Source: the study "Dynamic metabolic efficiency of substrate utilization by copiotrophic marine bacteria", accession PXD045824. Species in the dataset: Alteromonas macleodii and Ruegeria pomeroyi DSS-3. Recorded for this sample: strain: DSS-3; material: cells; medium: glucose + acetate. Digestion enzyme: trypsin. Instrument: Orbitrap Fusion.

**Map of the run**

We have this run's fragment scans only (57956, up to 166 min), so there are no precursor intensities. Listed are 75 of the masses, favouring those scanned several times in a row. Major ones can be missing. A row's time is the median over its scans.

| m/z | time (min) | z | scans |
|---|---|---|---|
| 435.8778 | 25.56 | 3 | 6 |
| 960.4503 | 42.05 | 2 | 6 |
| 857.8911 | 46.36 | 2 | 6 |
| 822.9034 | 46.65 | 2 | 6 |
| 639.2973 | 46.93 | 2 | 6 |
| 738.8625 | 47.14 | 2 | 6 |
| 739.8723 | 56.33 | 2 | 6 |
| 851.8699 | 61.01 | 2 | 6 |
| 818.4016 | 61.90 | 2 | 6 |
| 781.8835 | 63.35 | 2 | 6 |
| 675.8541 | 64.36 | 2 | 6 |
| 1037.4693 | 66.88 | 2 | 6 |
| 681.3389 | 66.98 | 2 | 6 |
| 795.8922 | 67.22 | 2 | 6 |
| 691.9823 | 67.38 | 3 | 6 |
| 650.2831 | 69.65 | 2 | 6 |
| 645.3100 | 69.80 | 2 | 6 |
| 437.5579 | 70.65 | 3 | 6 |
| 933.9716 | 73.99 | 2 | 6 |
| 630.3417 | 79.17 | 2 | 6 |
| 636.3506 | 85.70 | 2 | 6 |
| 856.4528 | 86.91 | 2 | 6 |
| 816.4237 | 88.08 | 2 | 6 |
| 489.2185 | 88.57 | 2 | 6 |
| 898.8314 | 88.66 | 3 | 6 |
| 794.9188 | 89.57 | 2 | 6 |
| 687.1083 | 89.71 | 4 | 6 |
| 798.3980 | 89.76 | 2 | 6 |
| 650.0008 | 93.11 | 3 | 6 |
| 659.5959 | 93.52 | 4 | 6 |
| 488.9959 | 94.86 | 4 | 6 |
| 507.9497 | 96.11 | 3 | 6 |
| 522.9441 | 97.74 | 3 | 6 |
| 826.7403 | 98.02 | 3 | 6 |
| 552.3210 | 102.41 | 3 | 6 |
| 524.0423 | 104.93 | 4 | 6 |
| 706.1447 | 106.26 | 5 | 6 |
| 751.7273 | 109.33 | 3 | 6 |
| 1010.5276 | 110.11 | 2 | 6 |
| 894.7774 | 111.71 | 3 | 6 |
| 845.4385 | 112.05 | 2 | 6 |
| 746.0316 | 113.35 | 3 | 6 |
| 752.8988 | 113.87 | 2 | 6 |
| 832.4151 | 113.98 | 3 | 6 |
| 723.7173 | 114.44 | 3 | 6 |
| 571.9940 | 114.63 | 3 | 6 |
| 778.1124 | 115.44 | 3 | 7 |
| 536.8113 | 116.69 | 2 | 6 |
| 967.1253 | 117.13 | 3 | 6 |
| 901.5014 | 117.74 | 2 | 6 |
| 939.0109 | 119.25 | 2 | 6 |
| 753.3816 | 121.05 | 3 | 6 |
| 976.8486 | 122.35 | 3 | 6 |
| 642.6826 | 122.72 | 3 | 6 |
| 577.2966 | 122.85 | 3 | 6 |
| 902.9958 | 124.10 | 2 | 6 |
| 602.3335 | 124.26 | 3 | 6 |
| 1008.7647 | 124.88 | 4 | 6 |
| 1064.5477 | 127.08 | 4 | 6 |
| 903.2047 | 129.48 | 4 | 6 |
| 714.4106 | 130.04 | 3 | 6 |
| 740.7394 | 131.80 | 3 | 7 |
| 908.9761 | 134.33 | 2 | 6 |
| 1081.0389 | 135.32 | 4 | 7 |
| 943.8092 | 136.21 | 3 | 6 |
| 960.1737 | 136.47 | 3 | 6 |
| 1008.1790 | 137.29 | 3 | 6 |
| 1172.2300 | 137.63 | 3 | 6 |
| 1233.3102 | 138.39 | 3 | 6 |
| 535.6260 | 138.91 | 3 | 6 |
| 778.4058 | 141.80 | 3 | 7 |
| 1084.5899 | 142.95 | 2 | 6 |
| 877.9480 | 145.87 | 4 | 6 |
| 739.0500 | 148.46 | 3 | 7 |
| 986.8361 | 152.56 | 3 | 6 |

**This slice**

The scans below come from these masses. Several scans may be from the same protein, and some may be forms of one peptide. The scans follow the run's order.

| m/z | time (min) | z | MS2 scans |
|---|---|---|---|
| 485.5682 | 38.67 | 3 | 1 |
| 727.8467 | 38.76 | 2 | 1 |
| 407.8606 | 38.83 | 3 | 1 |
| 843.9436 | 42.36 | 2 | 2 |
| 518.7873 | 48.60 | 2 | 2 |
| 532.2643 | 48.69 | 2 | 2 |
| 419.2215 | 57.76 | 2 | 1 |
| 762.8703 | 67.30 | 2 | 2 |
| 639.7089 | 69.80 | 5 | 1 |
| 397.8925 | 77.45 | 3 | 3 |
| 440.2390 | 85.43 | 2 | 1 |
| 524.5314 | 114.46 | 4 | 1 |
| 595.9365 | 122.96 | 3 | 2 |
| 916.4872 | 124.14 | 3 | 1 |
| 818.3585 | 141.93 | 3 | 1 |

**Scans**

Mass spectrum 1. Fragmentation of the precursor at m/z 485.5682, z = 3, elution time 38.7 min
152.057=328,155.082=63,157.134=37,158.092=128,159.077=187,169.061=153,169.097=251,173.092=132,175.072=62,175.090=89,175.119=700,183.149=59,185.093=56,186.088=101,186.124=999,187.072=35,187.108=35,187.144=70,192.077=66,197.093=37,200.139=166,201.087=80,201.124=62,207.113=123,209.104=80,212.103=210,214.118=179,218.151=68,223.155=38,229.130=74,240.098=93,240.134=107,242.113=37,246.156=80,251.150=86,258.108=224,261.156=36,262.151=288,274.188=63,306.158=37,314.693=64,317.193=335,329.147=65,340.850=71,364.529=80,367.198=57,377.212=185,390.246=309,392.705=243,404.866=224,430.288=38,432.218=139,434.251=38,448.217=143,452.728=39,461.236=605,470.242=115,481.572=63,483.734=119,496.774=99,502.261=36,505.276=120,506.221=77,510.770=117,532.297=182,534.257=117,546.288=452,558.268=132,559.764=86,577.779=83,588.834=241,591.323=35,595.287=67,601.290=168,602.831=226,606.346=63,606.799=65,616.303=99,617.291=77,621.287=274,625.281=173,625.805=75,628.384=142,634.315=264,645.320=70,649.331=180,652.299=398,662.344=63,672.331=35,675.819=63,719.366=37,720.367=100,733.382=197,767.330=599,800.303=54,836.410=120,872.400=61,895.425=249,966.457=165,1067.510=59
Peptide call: NVSSTAKDGYDAAR, confident
Protein: Agmatinase, putative (SPO0678, Q5LVM2)
Fragment ions:
175.119	y1
246.156	y2
317.193	y3
432.218	y4
595.287	y5
652.299	y6
767.330	y7
895.425	y8
448.217	y8++
966.457	y9
483.734	y9++
1067.510	y10
534.257	y10++
577.779	y11++
621.287	y12++
214.118	b2
158.092	y1-NH3
229.130	y2-NH3
197.093	b2-NH3
186.124	a2
258.108	int DAA

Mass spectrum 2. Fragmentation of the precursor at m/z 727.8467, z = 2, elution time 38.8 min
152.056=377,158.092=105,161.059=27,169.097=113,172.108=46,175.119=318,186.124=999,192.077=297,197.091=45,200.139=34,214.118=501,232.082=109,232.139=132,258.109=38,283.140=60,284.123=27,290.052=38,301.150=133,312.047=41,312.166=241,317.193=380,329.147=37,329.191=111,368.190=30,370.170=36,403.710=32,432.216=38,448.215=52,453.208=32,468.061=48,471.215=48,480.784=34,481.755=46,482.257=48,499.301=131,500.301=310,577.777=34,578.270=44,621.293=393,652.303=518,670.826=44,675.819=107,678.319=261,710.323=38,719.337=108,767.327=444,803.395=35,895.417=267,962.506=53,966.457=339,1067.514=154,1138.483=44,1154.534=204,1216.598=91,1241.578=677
The same neutral mass as scan 1, at another charge and at about the same time. The peaks in common include scan 1's y6, y7, y8, y8++, y9, y10, y11++ and y12++.
Peptide call: NVSSTAKDGYDAAR, confident
Protein: Agmatinase, putative (SPO0678, Q5LVM2)
Fragment ions:
175.119	y1
317.193	y3
432.216	y4
652.303	y6
767.327	y7
895.417	y8
448.215	y8++
966.457	y9
1067.514	y10
1154.534	y11
577.777	y11++
1241.578	y12
621.293	y12++
670.826	y13++
214.118	b2
301.150	b3
803.395	b8
1138.483	b11
158.092	y1-NH3
197.091	b2-NH3
283.140	b3-H2O
284.123	b3-NH3
370.170	b4-H2O
471.215	b5-H2O
186.124	a2
719.337	prec-NH3++
200.139	int AK
258.109	int DAA

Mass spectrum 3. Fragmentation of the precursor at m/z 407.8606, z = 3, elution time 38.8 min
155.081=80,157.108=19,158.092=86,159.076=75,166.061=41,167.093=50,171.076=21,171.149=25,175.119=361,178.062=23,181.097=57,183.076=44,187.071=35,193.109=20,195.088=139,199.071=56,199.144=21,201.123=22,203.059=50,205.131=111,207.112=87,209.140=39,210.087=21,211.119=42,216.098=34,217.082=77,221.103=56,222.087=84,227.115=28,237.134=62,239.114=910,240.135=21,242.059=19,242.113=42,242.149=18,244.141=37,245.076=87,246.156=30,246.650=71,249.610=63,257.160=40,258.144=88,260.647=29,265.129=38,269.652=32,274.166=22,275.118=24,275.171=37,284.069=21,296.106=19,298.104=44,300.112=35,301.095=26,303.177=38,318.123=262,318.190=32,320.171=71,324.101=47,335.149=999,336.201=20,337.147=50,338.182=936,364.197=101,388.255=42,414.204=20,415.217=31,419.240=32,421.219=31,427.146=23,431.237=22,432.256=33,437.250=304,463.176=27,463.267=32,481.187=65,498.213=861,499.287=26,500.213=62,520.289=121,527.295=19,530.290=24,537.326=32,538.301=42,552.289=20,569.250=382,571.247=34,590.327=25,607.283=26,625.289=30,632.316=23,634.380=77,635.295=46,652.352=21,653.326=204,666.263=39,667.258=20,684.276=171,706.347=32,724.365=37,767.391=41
Peptide call: THVVTDAYC(cam)R, confident
Protein: Dihydrolipoyl dehydrogenase (SPO2222, Q5LRA7)
Fragment ions:
175.119	y1
335.149	y2
498.213	y3
249.610	y3++
569.250	y4
684.276	y5
239.114	b2
338.182	b3
437.250	b4
538.301	b5
269.652	b5++
653.326	b6
724.365	b7
157.108	y1-H2O
158.092	y1-NH3
318.123	y2-NH3
481.187	y3-NH3
666.263	y5-H2O
221.103	b2-H2O
320.171	b3-H2O
419.240	b4-H2O
520.289	b5-H2O
260.647	b5-H2O++
706.347	b7-H2O
211.119	a2
159.076	int DA-CO
171.149	int VV-CO
187.071	int DA
199.071	int TD-H2O
199.144	int VV
201.123	int VT
209.140	int HV-CO
217.082	int TD
237.134	int HV
296.106	int YC(cam)-CO
324.101	int YC(cam)
336.201	int HVV
415.217	int VVTD

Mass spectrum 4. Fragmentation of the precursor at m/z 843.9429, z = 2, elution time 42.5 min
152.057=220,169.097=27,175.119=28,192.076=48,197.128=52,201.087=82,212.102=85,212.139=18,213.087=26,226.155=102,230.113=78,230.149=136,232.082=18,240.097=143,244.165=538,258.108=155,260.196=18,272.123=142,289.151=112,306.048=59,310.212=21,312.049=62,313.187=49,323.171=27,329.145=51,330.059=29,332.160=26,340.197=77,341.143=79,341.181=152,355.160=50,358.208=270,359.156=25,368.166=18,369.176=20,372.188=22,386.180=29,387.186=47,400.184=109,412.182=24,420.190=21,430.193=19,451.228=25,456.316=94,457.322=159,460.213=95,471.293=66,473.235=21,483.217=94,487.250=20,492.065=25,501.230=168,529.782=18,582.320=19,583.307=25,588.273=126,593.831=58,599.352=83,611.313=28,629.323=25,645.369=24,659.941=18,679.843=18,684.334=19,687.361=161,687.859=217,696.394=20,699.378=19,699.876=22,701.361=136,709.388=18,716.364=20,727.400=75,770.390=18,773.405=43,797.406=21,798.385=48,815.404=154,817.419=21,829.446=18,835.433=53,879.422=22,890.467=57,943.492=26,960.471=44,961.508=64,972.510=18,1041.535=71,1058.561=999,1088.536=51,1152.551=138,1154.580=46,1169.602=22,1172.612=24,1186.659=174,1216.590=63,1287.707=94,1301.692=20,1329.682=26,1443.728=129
Peptide call: AAEQTKPAYQQINPK, confident
Protein: Glutathione S-transferase, putative (SPO3306, Q5LNA6)
Fragment ions:
244.165	y2
358.208	y3
471.293	y4
599.352	y5
727.400	y6
890.467	y7
961.508	y8
1058.561	y9
529.782	y9++
1186.659	y10
593.831	y10++
1287.707	y11
272.123	b3
400.184	b4
501.230	b5
629.323	b6
797.406	b8
960.471	b9
1088.536	b10
1216.590	b11
1329.682	b12
1443.728	b13
226.155	y2-H2O
340.197	y3-H2O
341.181	y3-NH3
582.320	y5-NH3
1041.535	y9-NH3
699.378	y12-H2O++
699.876	y12-NH3++
483.217	b5-H2O
611.313	b6-H2O
372.188	a4
473.235	a5
835.433	prec-NH3++
169.097	int PA
201.087	int AE
212.102	int NP
212.139	int TK-H2O
230.113	int QT
230.149	int TK
240.097	int EQ-H2O
258.108	int EQ
329.145	int AEQ
332.160	int PAY
341.143	int EQT-H2O
359.156	int EQT
420.190	int YQQ
430.193	int AEQT
487.250	int EQTK
588.273	int PAYQQ
701.361	int PAYQQI

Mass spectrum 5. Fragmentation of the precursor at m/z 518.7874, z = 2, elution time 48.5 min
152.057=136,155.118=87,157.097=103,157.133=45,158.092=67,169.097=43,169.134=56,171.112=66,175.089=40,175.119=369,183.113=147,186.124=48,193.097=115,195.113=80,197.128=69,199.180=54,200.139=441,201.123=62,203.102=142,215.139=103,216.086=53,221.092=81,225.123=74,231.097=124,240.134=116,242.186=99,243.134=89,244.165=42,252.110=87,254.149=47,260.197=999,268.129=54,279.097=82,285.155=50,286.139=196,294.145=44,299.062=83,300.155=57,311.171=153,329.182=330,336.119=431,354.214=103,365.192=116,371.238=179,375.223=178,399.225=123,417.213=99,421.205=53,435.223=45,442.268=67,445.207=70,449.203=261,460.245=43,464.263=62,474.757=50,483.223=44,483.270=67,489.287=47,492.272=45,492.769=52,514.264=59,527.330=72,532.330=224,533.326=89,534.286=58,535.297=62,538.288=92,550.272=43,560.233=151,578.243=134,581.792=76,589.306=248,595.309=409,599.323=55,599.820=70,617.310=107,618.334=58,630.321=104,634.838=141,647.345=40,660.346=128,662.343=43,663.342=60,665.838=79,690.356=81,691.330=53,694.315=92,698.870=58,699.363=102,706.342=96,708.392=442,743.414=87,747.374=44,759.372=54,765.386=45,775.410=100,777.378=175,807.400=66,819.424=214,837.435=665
Peptide call: AKELGYDIK, confident
Protein: Dihydrolipoyl dehydrogenase (SPO2222, Q5LRA7)
Fragment ions:
260.197	y2
375.223	y3
538.288	y4
595.309	y5
708.392	y6
837.435	y7
483.270	y8++
200.139	b2
329.182	b3
442.268	b4
777.378	b7
242.186	y2-H2O
819.424	y7-H2O
474.757	y8-NH3++
183.113	b2-NH3
311.171	b3-H2O
759.372	b7-H2O
300.155	int ELG
336.119	int GYD
449.203	int LGYD

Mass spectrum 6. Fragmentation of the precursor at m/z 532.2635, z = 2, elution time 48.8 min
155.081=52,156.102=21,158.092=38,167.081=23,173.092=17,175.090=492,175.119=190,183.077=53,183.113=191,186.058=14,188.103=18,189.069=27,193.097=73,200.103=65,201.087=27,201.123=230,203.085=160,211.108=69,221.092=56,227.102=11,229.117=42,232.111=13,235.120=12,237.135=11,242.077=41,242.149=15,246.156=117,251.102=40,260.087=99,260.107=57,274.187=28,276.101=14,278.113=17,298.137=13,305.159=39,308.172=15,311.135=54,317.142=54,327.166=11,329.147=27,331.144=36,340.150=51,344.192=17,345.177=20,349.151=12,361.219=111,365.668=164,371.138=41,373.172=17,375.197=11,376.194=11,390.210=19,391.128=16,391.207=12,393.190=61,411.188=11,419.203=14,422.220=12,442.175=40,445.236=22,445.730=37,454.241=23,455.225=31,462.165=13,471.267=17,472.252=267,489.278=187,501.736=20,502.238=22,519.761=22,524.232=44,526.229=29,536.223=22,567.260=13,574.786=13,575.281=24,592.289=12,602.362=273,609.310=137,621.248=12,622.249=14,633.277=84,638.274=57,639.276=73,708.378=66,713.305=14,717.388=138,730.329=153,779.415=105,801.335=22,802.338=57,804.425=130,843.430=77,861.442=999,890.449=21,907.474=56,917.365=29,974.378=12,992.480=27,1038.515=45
Peptide call: AMGSDIQSVR, confident
Protein: Agmatinase, putative (SPO0678, Q5LVM2)
Fragment ions:
175.119	y1
274.187	y2
361.219	y3
489.278	y4
602.362	y5
717.388	y6
804.425	y7
861.442	y8
992.480	y9
203.085	b2
260.107	b3
462.165	b5
158.092	y1-NH3
344.192	y3-NH3
471.267	y4-H2O
472.252	y4-NH3
843.430	y8-H2O
422.220	y8-H2O++
175.090	a2
232.111	a3
189.069	int MG
242.077	int GSD-H2O
242.149	int IQ
260.087	int GSD
276.101	int MGS
373.172	int GSDI
391.128	int MGSD
Probably co-isolated: EVEAQMQAVHPEAR, charge 3, m/z 532.26; its peaks: b2 229.117, y2 246.156, y3 375.197, y5 609.310, y6 708.378, y7 779.415, y8 907.474, y9 1038.515

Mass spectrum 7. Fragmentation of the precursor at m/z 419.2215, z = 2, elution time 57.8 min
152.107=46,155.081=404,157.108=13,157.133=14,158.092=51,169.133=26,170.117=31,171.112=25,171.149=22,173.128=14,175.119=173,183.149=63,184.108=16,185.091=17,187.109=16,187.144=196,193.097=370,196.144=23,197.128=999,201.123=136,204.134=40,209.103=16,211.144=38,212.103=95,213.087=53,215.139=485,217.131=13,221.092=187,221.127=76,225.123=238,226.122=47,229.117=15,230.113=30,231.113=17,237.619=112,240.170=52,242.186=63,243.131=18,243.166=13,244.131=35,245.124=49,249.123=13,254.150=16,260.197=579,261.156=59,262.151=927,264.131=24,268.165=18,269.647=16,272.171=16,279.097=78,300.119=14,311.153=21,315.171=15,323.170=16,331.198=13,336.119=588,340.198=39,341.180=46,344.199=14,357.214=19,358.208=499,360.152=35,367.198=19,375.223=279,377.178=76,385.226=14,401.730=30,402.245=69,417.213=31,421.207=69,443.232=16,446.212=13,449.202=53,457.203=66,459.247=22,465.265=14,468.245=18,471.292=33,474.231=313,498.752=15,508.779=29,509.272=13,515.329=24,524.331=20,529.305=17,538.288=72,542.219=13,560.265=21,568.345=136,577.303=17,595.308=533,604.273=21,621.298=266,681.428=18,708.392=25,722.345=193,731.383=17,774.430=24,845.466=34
Relative to scan 5, the neutral mass is about 199.13 Da lighter. Recurring here: that scan's y2, y3, y4, y5 and y6. Shifted by that mass: that scan's b4 to 243.131 (b2 here).
Peptide call: ELGYDIK, confident
Protein: Dihydrolipoyl dehydrogenase (SPO2222, Q5LRA7)
Fragment ions:
260.197	y2
375.223	y3
538.288	y4
269.647	y4++
595.308	y5
708.392	y6
243.131	b2
242.186	y2-H2O
357.214	y3-H2O
577.303	y5-H2O
225.123	b2-H2O
215.139	a2
336.119	int GYD
449.202	int LGYD
Probably co-isolated: GPIPLPNK, charge 2, m/z 418.26; its peaks: b2 155.081, y2 261.156, b3 268.165, y3 358.208, y4 471.292, y5 568.345, y6 681.428

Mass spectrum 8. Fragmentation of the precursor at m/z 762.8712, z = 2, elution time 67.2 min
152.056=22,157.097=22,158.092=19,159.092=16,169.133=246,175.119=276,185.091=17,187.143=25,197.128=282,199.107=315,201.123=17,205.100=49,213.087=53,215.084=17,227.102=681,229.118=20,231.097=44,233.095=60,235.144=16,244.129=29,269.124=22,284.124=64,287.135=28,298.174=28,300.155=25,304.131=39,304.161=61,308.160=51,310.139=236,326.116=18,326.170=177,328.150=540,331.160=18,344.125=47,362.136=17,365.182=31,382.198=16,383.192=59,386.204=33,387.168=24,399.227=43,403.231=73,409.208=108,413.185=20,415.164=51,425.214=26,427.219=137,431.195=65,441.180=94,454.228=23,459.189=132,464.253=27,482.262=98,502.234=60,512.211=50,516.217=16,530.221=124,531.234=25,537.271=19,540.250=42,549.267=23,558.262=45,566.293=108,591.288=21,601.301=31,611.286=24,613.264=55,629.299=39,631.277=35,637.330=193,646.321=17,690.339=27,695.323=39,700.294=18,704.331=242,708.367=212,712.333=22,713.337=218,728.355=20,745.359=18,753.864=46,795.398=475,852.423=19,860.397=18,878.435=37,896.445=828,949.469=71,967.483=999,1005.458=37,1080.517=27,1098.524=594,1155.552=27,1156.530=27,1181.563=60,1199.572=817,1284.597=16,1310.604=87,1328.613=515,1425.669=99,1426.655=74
Peptide call: VPETMATSAAYVER, confident
Protein: Glutathione S-transferase, putative (SPO3306, Q5LNA6)
Fragment ions:
175.119	y1
304.161	y2
403.231	y3
566.293	y4
637.330	y5
708.367	y6
795.398	y7
896.445	y8
967.483	y9
1098.524	y10
1199.572	y11
1328.613	y12
1425.669	y13
713.337	y13++
197.128	b2
326.170	b3
427.219	b4
558.262	b5
629.299	b6
158.092	y1-NH3
287.135	y2-NH3
386.204	y3-NH3
549.267	y4-NH3
878.435	y8-H2O
949.469	y9-H2O
1080.517	y10-H2O
1181.563	y11-H2O
591.288	y11-H2O++
1310.604	y12-H2O
704.331	y13-H2O++
308.160	b3-H2O
409.208	b4-H2O
540.250	b5-H2O
611.286	b6-H2O
712.333	b7-H2O
169.133	a2
298.174	a3
601.301	a6
753.864	prec-H2O++
199.107	int PE-CO
201.123	int VE-CO
205.100	int TM-CO
213.087	int ET-H2O
215.084	int TM-H2O
227.102	int PE
229.118	int VE
231.097	int ET
233.095	int TM
304.131	int TMA
310.139	int PET-H2O
328.150	int PET
331.160	int ATSA
344.125	int ETM-H2O
362.136	int ETM
459.189	int PETM
631.277	int PETMAT

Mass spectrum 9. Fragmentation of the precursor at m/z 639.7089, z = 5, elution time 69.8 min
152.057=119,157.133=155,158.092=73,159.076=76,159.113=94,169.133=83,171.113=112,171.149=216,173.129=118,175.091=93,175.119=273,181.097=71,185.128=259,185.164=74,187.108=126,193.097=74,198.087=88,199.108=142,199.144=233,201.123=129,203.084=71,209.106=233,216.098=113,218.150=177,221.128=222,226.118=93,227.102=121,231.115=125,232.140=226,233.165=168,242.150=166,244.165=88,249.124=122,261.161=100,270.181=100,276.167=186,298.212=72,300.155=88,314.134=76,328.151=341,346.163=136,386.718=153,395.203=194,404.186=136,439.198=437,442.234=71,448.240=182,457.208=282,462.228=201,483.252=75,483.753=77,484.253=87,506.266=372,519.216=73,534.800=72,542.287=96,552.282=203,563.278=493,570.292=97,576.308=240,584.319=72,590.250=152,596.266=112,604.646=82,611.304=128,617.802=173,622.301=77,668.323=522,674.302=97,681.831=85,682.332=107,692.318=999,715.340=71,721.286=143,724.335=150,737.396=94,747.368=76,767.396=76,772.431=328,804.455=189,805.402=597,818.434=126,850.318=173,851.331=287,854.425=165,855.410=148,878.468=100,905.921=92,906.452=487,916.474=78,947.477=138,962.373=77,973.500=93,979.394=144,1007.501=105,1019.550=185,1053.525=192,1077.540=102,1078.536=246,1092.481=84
Peptide call: HAHPVKPESIAGC(cam)TYC(cam)HPQVASVGYTEAK, probable
Protein: Dihydrolipoyl dehydrogenase (SPO2222, Q5LRA7)
Fragment ions:
218.150	y2
448.240	y4
611.304	y5
668.323	y6
767.396	y7
854.425	y8
855.410	y15++
905.921	y16++
209.106	b2
346.163	b3
542.287	b5
584.319	b11++
462.228	b13+++
724.335	b19+++
201.123	y2-NH3
1007.501	y10-NH3
328.151	b3-H2O
878.468	b8-H2O
483.252	b9-H2O++
483.753	b9-H2O++ 13C
484.253	b9-H2O++ 13C2
Probably co-isolated: EPFTLETGETR, charge 2, m/z 640.31; its peaks: y1 175.119, b2 227.102, y2 276.167, y5 563.278, y6 692.318, y7 805.402, y8 906.452, y9 1053.525

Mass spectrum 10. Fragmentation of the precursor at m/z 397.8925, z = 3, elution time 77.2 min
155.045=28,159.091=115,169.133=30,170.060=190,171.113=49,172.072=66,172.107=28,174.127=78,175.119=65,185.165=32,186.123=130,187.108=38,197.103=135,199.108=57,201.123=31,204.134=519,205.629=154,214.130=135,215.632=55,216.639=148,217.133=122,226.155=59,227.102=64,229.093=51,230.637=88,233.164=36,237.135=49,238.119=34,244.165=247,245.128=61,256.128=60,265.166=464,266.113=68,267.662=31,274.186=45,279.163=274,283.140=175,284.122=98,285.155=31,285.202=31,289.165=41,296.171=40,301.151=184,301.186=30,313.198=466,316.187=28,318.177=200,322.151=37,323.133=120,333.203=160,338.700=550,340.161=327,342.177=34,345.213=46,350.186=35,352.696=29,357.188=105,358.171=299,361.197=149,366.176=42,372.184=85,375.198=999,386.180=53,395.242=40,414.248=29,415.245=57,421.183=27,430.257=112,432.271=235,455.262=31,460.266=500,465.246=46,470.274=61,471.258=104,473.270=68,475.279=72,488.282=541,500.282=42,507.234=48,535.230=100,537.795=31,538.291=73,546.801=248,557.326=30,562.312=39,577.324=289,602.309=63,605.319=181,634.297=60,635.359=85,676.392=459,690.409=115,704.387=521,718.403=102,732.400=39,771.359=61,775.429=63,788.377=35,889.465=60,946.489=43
Peptide call: VGRFPFIGNGK, confident
Protein: Dihydrolipoyl dehydrogenase (SPO2222, Q5LRA7)
Fragment ions:
204.134	y2
318.177	y3
375.198	y4
488.282	y5
732.400	y7
546.801	y10++
313.198	b3
460.266	b4
230.637	b4++
279.163	b5++
704.387	b6
352.696	b6++
186.123	y2-H2O
187.108	y2-NH3
301.151	y3-NH3
357.188	y4-H2O
358.171	y4-NH3
471.258	y5-NH3
538.291	y10-NH3++
296.171	b3-NH3
285.202	a3
432.271	a4
676.392	a6
171.113	int IG
172.072	int GN
214.130	int GR
217.133	int FP-CO
229.093	int GNG
245.128	int FP
285.155	int IGN
342.177	int IGNG
361.197	int GRF

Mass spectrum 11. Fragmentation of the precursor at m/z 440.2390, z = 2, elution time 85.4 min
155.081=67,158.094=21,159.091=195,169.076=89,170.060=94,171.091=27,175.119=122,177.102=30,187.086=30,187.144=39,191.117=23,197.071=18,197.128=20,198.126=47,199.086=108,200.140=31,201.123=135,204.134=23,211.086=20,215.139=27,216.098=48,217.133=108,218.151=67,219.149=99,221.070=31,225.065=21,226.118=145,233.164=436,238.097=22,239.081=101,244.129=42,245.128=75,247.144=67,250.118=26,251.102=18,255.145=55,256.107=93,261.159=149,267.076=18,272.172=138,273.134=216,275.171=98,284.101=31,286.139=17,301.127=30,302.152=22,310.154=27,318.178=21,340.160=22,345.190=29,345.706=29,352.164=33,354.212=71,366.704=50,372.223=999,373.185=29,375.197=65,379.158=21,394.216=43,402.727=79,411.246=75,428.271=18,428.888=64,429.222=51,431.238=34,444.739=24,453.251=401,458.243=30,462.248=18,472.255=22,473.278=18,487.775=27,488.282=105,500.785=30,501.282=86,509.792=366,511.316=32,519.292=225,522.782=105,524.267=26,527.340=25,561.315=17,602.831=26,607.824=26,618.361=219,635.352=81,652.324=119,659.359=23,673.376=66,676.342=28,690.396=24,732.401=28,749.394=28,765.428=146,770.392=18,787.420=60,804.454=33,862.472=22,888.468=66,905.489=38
Relative to scan 10, this peptide measures about 312.19 Da lighter. The peaks in common include scan 10's y2, y3, y4, y5 and y7.
Peptide call: FPFIGNGK, probable
Protein: Dihydrolipoyl dehydrogenase (SPO2222, Q5LRA7)
Fragment ions:
204.134	y2
318.178	y3
375.197	y4
488.282	y5
635.352	y6
732.401	y7
366.704	y7++
245.128	b2
676.342	b6
217.133	a2
431.238	prec-H2O++
Probably co-isolated: IFVFPGAK, charge 2, m/z 439.76; its peaks: y2 218.151, b2 261.159, y3 275.171, y4 372.223, y5 519.292, y6 618.361, y7 765.428

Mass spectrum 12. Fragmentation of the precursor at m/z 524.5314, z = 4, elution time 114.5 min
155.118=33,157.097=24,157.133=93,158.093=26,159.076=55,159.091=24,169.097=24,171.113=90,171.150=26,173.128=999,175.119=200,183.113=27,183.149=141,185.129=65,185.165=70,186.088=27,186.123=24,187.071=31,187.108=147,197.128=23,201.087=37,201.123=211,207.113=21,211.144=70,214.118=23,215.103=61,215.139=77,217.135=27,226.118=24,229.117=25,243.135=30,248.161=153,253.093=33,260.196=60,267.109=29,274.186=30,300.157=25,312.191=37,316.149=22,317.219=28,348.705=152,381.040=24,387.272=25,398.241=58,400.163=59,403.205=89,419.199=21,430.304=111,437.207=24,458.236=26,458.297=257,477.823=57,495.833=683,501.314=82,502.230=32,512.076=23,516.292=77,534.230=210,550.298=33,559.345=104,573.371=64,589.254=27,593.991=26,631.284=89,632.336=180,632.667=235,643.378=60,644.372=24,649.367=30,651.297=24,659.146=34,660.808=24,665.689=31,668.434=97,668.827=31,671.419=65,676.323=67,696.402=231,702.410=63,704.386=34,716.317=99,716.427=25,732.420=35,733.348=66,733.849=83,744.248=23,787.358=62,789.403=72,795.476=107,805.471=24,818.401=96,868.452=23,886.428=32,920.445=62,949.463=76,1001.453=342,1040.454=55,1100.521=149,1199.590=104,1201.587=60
Peptide call: TVDVTREDLGDVVHELGLK, confident
Protein: L-threonine 3-dehydrogenase (tdh, Q5LN53)
Fragment ions:
260.196	y2
317.219	y3
430.304	y4
559.345	y5
696.402	y6
348.705	y6++
795.476	y7
398.241	y7++
593.991	y16+++
632.336	y17+++
201.123	b2
316.149	b3
1201.587	b11
183.113	b2-H2O
173.128	a2
300.157	int ELG
632.667	y17+++ 13C

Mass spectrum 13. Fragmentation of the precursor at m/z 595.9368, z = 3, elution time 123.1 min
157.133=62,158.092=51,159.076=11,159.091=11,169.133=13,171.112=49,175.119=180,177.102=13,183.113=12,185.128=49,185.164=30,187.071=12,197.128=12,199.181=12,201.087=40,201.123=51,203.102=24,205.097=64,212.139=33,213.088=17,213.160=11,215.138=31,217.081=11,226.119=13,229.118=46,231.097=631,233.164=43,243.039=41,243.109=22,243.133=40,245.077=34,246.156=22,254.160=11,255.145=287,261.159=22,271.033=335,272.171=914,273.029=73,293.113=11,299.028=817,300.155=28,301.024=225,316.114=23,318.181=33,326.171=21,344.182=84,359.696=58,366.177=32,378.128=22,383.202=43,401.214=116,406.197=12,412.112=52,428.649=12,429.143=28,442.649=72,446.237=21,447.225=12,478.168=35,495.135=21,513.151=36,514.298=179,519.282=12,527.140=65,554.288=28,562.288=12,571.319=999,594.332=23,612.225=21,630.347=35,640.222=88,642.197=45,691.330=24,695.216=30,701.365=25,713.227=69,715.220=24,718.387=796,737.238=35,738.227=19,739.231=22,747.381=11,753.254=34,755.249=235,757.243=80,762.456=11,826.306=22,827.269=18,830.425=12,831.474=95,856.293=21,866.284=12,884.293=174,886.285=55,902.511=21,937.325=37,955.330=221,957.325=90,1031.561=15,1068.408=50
Peptide call: not identified

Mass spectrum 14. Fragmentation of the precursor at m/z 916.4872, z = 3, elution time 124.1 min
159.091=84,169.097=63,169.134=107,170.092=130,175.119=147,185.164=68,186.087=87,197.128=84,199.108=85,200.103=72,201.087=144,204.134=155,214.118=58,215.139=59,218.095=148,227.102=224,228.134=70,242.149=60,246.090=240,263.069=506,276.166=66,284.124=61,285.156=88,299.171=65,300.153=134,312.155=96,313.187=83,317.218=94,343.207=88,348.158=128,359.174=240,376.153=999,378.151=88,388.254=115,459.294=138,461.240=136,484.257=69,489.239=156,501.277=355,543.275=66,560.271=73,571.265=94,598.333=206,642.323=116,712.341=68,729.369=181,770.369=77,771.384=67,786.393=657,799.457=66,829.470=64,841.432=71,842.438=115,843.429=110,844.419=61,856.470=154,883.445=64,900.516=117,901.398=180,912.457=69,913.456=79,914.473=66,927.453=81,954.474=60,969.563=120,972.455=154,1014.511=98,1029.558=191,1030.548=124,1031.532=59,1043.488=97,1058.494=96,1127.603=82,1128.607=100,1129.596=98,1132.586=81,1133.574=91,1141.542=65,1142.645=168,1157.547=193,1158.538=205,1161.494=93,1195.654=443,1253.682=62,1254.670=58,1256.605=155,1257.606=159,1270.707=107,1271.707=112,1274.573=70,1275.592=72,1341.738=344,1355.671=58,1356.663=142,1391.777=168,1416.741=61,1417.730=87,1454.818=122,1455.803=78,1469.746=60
Peptide call: SKPEEGLWMVQAPVPEIGPDDVLIK, probable
Protein: L-threonine 3-dehydrogenase (tdh, Q5LN53)
Fragment ions:
799.457	y7
856.470	y8
969.563	y9
1195.654	y11
598.333	y11++
1391.777	y13
313.187	b3
571.265	b5
927.453	b8
1058.494	b9
1157.547	b10
1356.663	b12
199.108	b2-NH3
1014.511	b19-H2O++
543.275	a5
159.091	Imm-W

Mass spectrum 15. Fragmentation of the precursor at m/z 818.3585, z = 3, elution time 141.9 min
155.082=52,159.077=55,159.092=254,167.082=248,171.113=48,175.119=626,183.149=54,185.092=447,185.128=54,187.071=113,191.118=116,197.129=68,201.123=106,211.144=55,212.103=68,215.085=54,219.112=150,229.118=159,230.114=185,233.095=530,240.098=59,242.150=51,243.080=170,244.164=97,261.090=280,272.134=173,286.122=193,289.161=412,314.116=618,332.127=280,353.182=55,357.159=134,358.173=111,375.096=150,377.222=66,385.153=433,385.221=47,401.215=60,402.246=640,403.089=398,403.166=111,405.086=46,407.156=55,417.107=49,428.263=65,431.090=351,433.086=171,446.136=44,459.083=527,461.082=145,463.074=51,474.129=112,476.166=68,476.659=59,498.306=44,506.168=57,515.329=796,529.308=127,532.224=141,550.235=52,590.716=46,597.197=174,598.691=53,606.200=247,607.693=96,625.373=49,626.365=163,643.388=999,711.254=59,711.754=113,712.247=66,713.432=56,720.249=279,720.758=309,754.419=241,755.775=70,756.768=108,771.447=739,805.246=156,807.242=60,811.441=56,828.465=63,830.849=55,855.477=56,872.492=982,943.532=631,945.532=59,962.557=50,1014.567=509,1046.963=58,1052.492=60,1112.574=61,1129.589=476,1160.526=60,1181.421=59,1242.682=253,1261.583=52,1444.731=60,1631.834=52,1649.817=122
Peptide call: unassigned

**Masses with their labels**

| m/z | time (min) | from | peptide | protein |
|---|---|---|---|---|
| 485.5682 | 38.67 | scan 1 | NVSSTAKDGYDAAR | Agmatinase, putative (Q5LVM2) |
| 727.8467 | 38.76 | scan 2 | NVSSTAKDGYDAAR | Agmatinase, putative (Q5LVM2) |
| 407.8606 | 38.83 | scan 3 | THVVTDAYC(cam)R | Dihydrolipoyl dehydrogenase (Q5LRA7) |
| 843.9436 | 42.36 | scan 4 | AAEQTKPAYQQINPK | Glutathione S-transferase, putative (Q5LNA6) |
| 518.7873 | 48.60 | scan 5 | AKELGYDIK | Dihydrolipoyl dehydrogenase (Q5LRA7) |
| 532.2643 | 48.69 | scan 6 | AMGSDIQSVR | Agmatinase, putative (Q5LVM2) |
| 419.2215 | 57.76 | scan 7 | ELGYDIK | Dihydrolipoyl dehydrogenase (Q5LRA7) |
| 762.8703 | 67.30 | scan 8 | VPETMATSAAYVER | Glutathione S-transferase, putative (Q5LNA6) |
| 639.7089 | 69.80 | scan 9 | HAHPVKPESIAGC(cam)TYC(cam)HPQVASVGYTEAK | Dihydrolipoyl dehydrogenase (Q5LRA7) |
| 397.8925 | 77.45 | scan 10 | VGRFPFIGNGK | Dihydrolipoyl dehydrogenase (Q5LRA7) |
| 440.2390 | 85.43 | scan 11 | FPFIGNGK | Dihydrolipoyl dehydrogenase (Q5LRA7) |
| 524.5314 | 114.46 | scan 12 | TVDVTREDLGDVVHELGLK | tdh |
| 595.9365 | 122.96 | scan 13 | not assigned | - |
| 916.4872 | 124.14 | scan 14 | SKPEEGLWMVQAPVPEIGPDDVLIK | tdh |
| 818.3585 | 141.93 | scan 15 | not assigned | - |

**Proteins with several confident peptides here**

- Scans 1, 2 and 6: 2 peptides of Agmatinase, putative (SPO0678, Q5LVM2). These scans cover residues 194-217 of its 319 residues.
- Scans 3, 5, 7, 9, 10 and 11: 6 peptides of Dihydrolipoyl dehydrogenase (SPO2222, Q5LRA7). These scans cover residues 290-299 and 336-384 of its 464 residues.
- Scans 4 and 8: 2 peptides of Glutathione S-transferase, putative (SPO3306, Q5LNA6). These scans cover residues 34-48 and 129-142 of its 204 residues.
- Scans 12 and 14: 2 peptides of L-threonine 3-dehydrogenase (tdh, Q5LN53). These scans cover residues 7-31 and 213-231 of its 342 residues.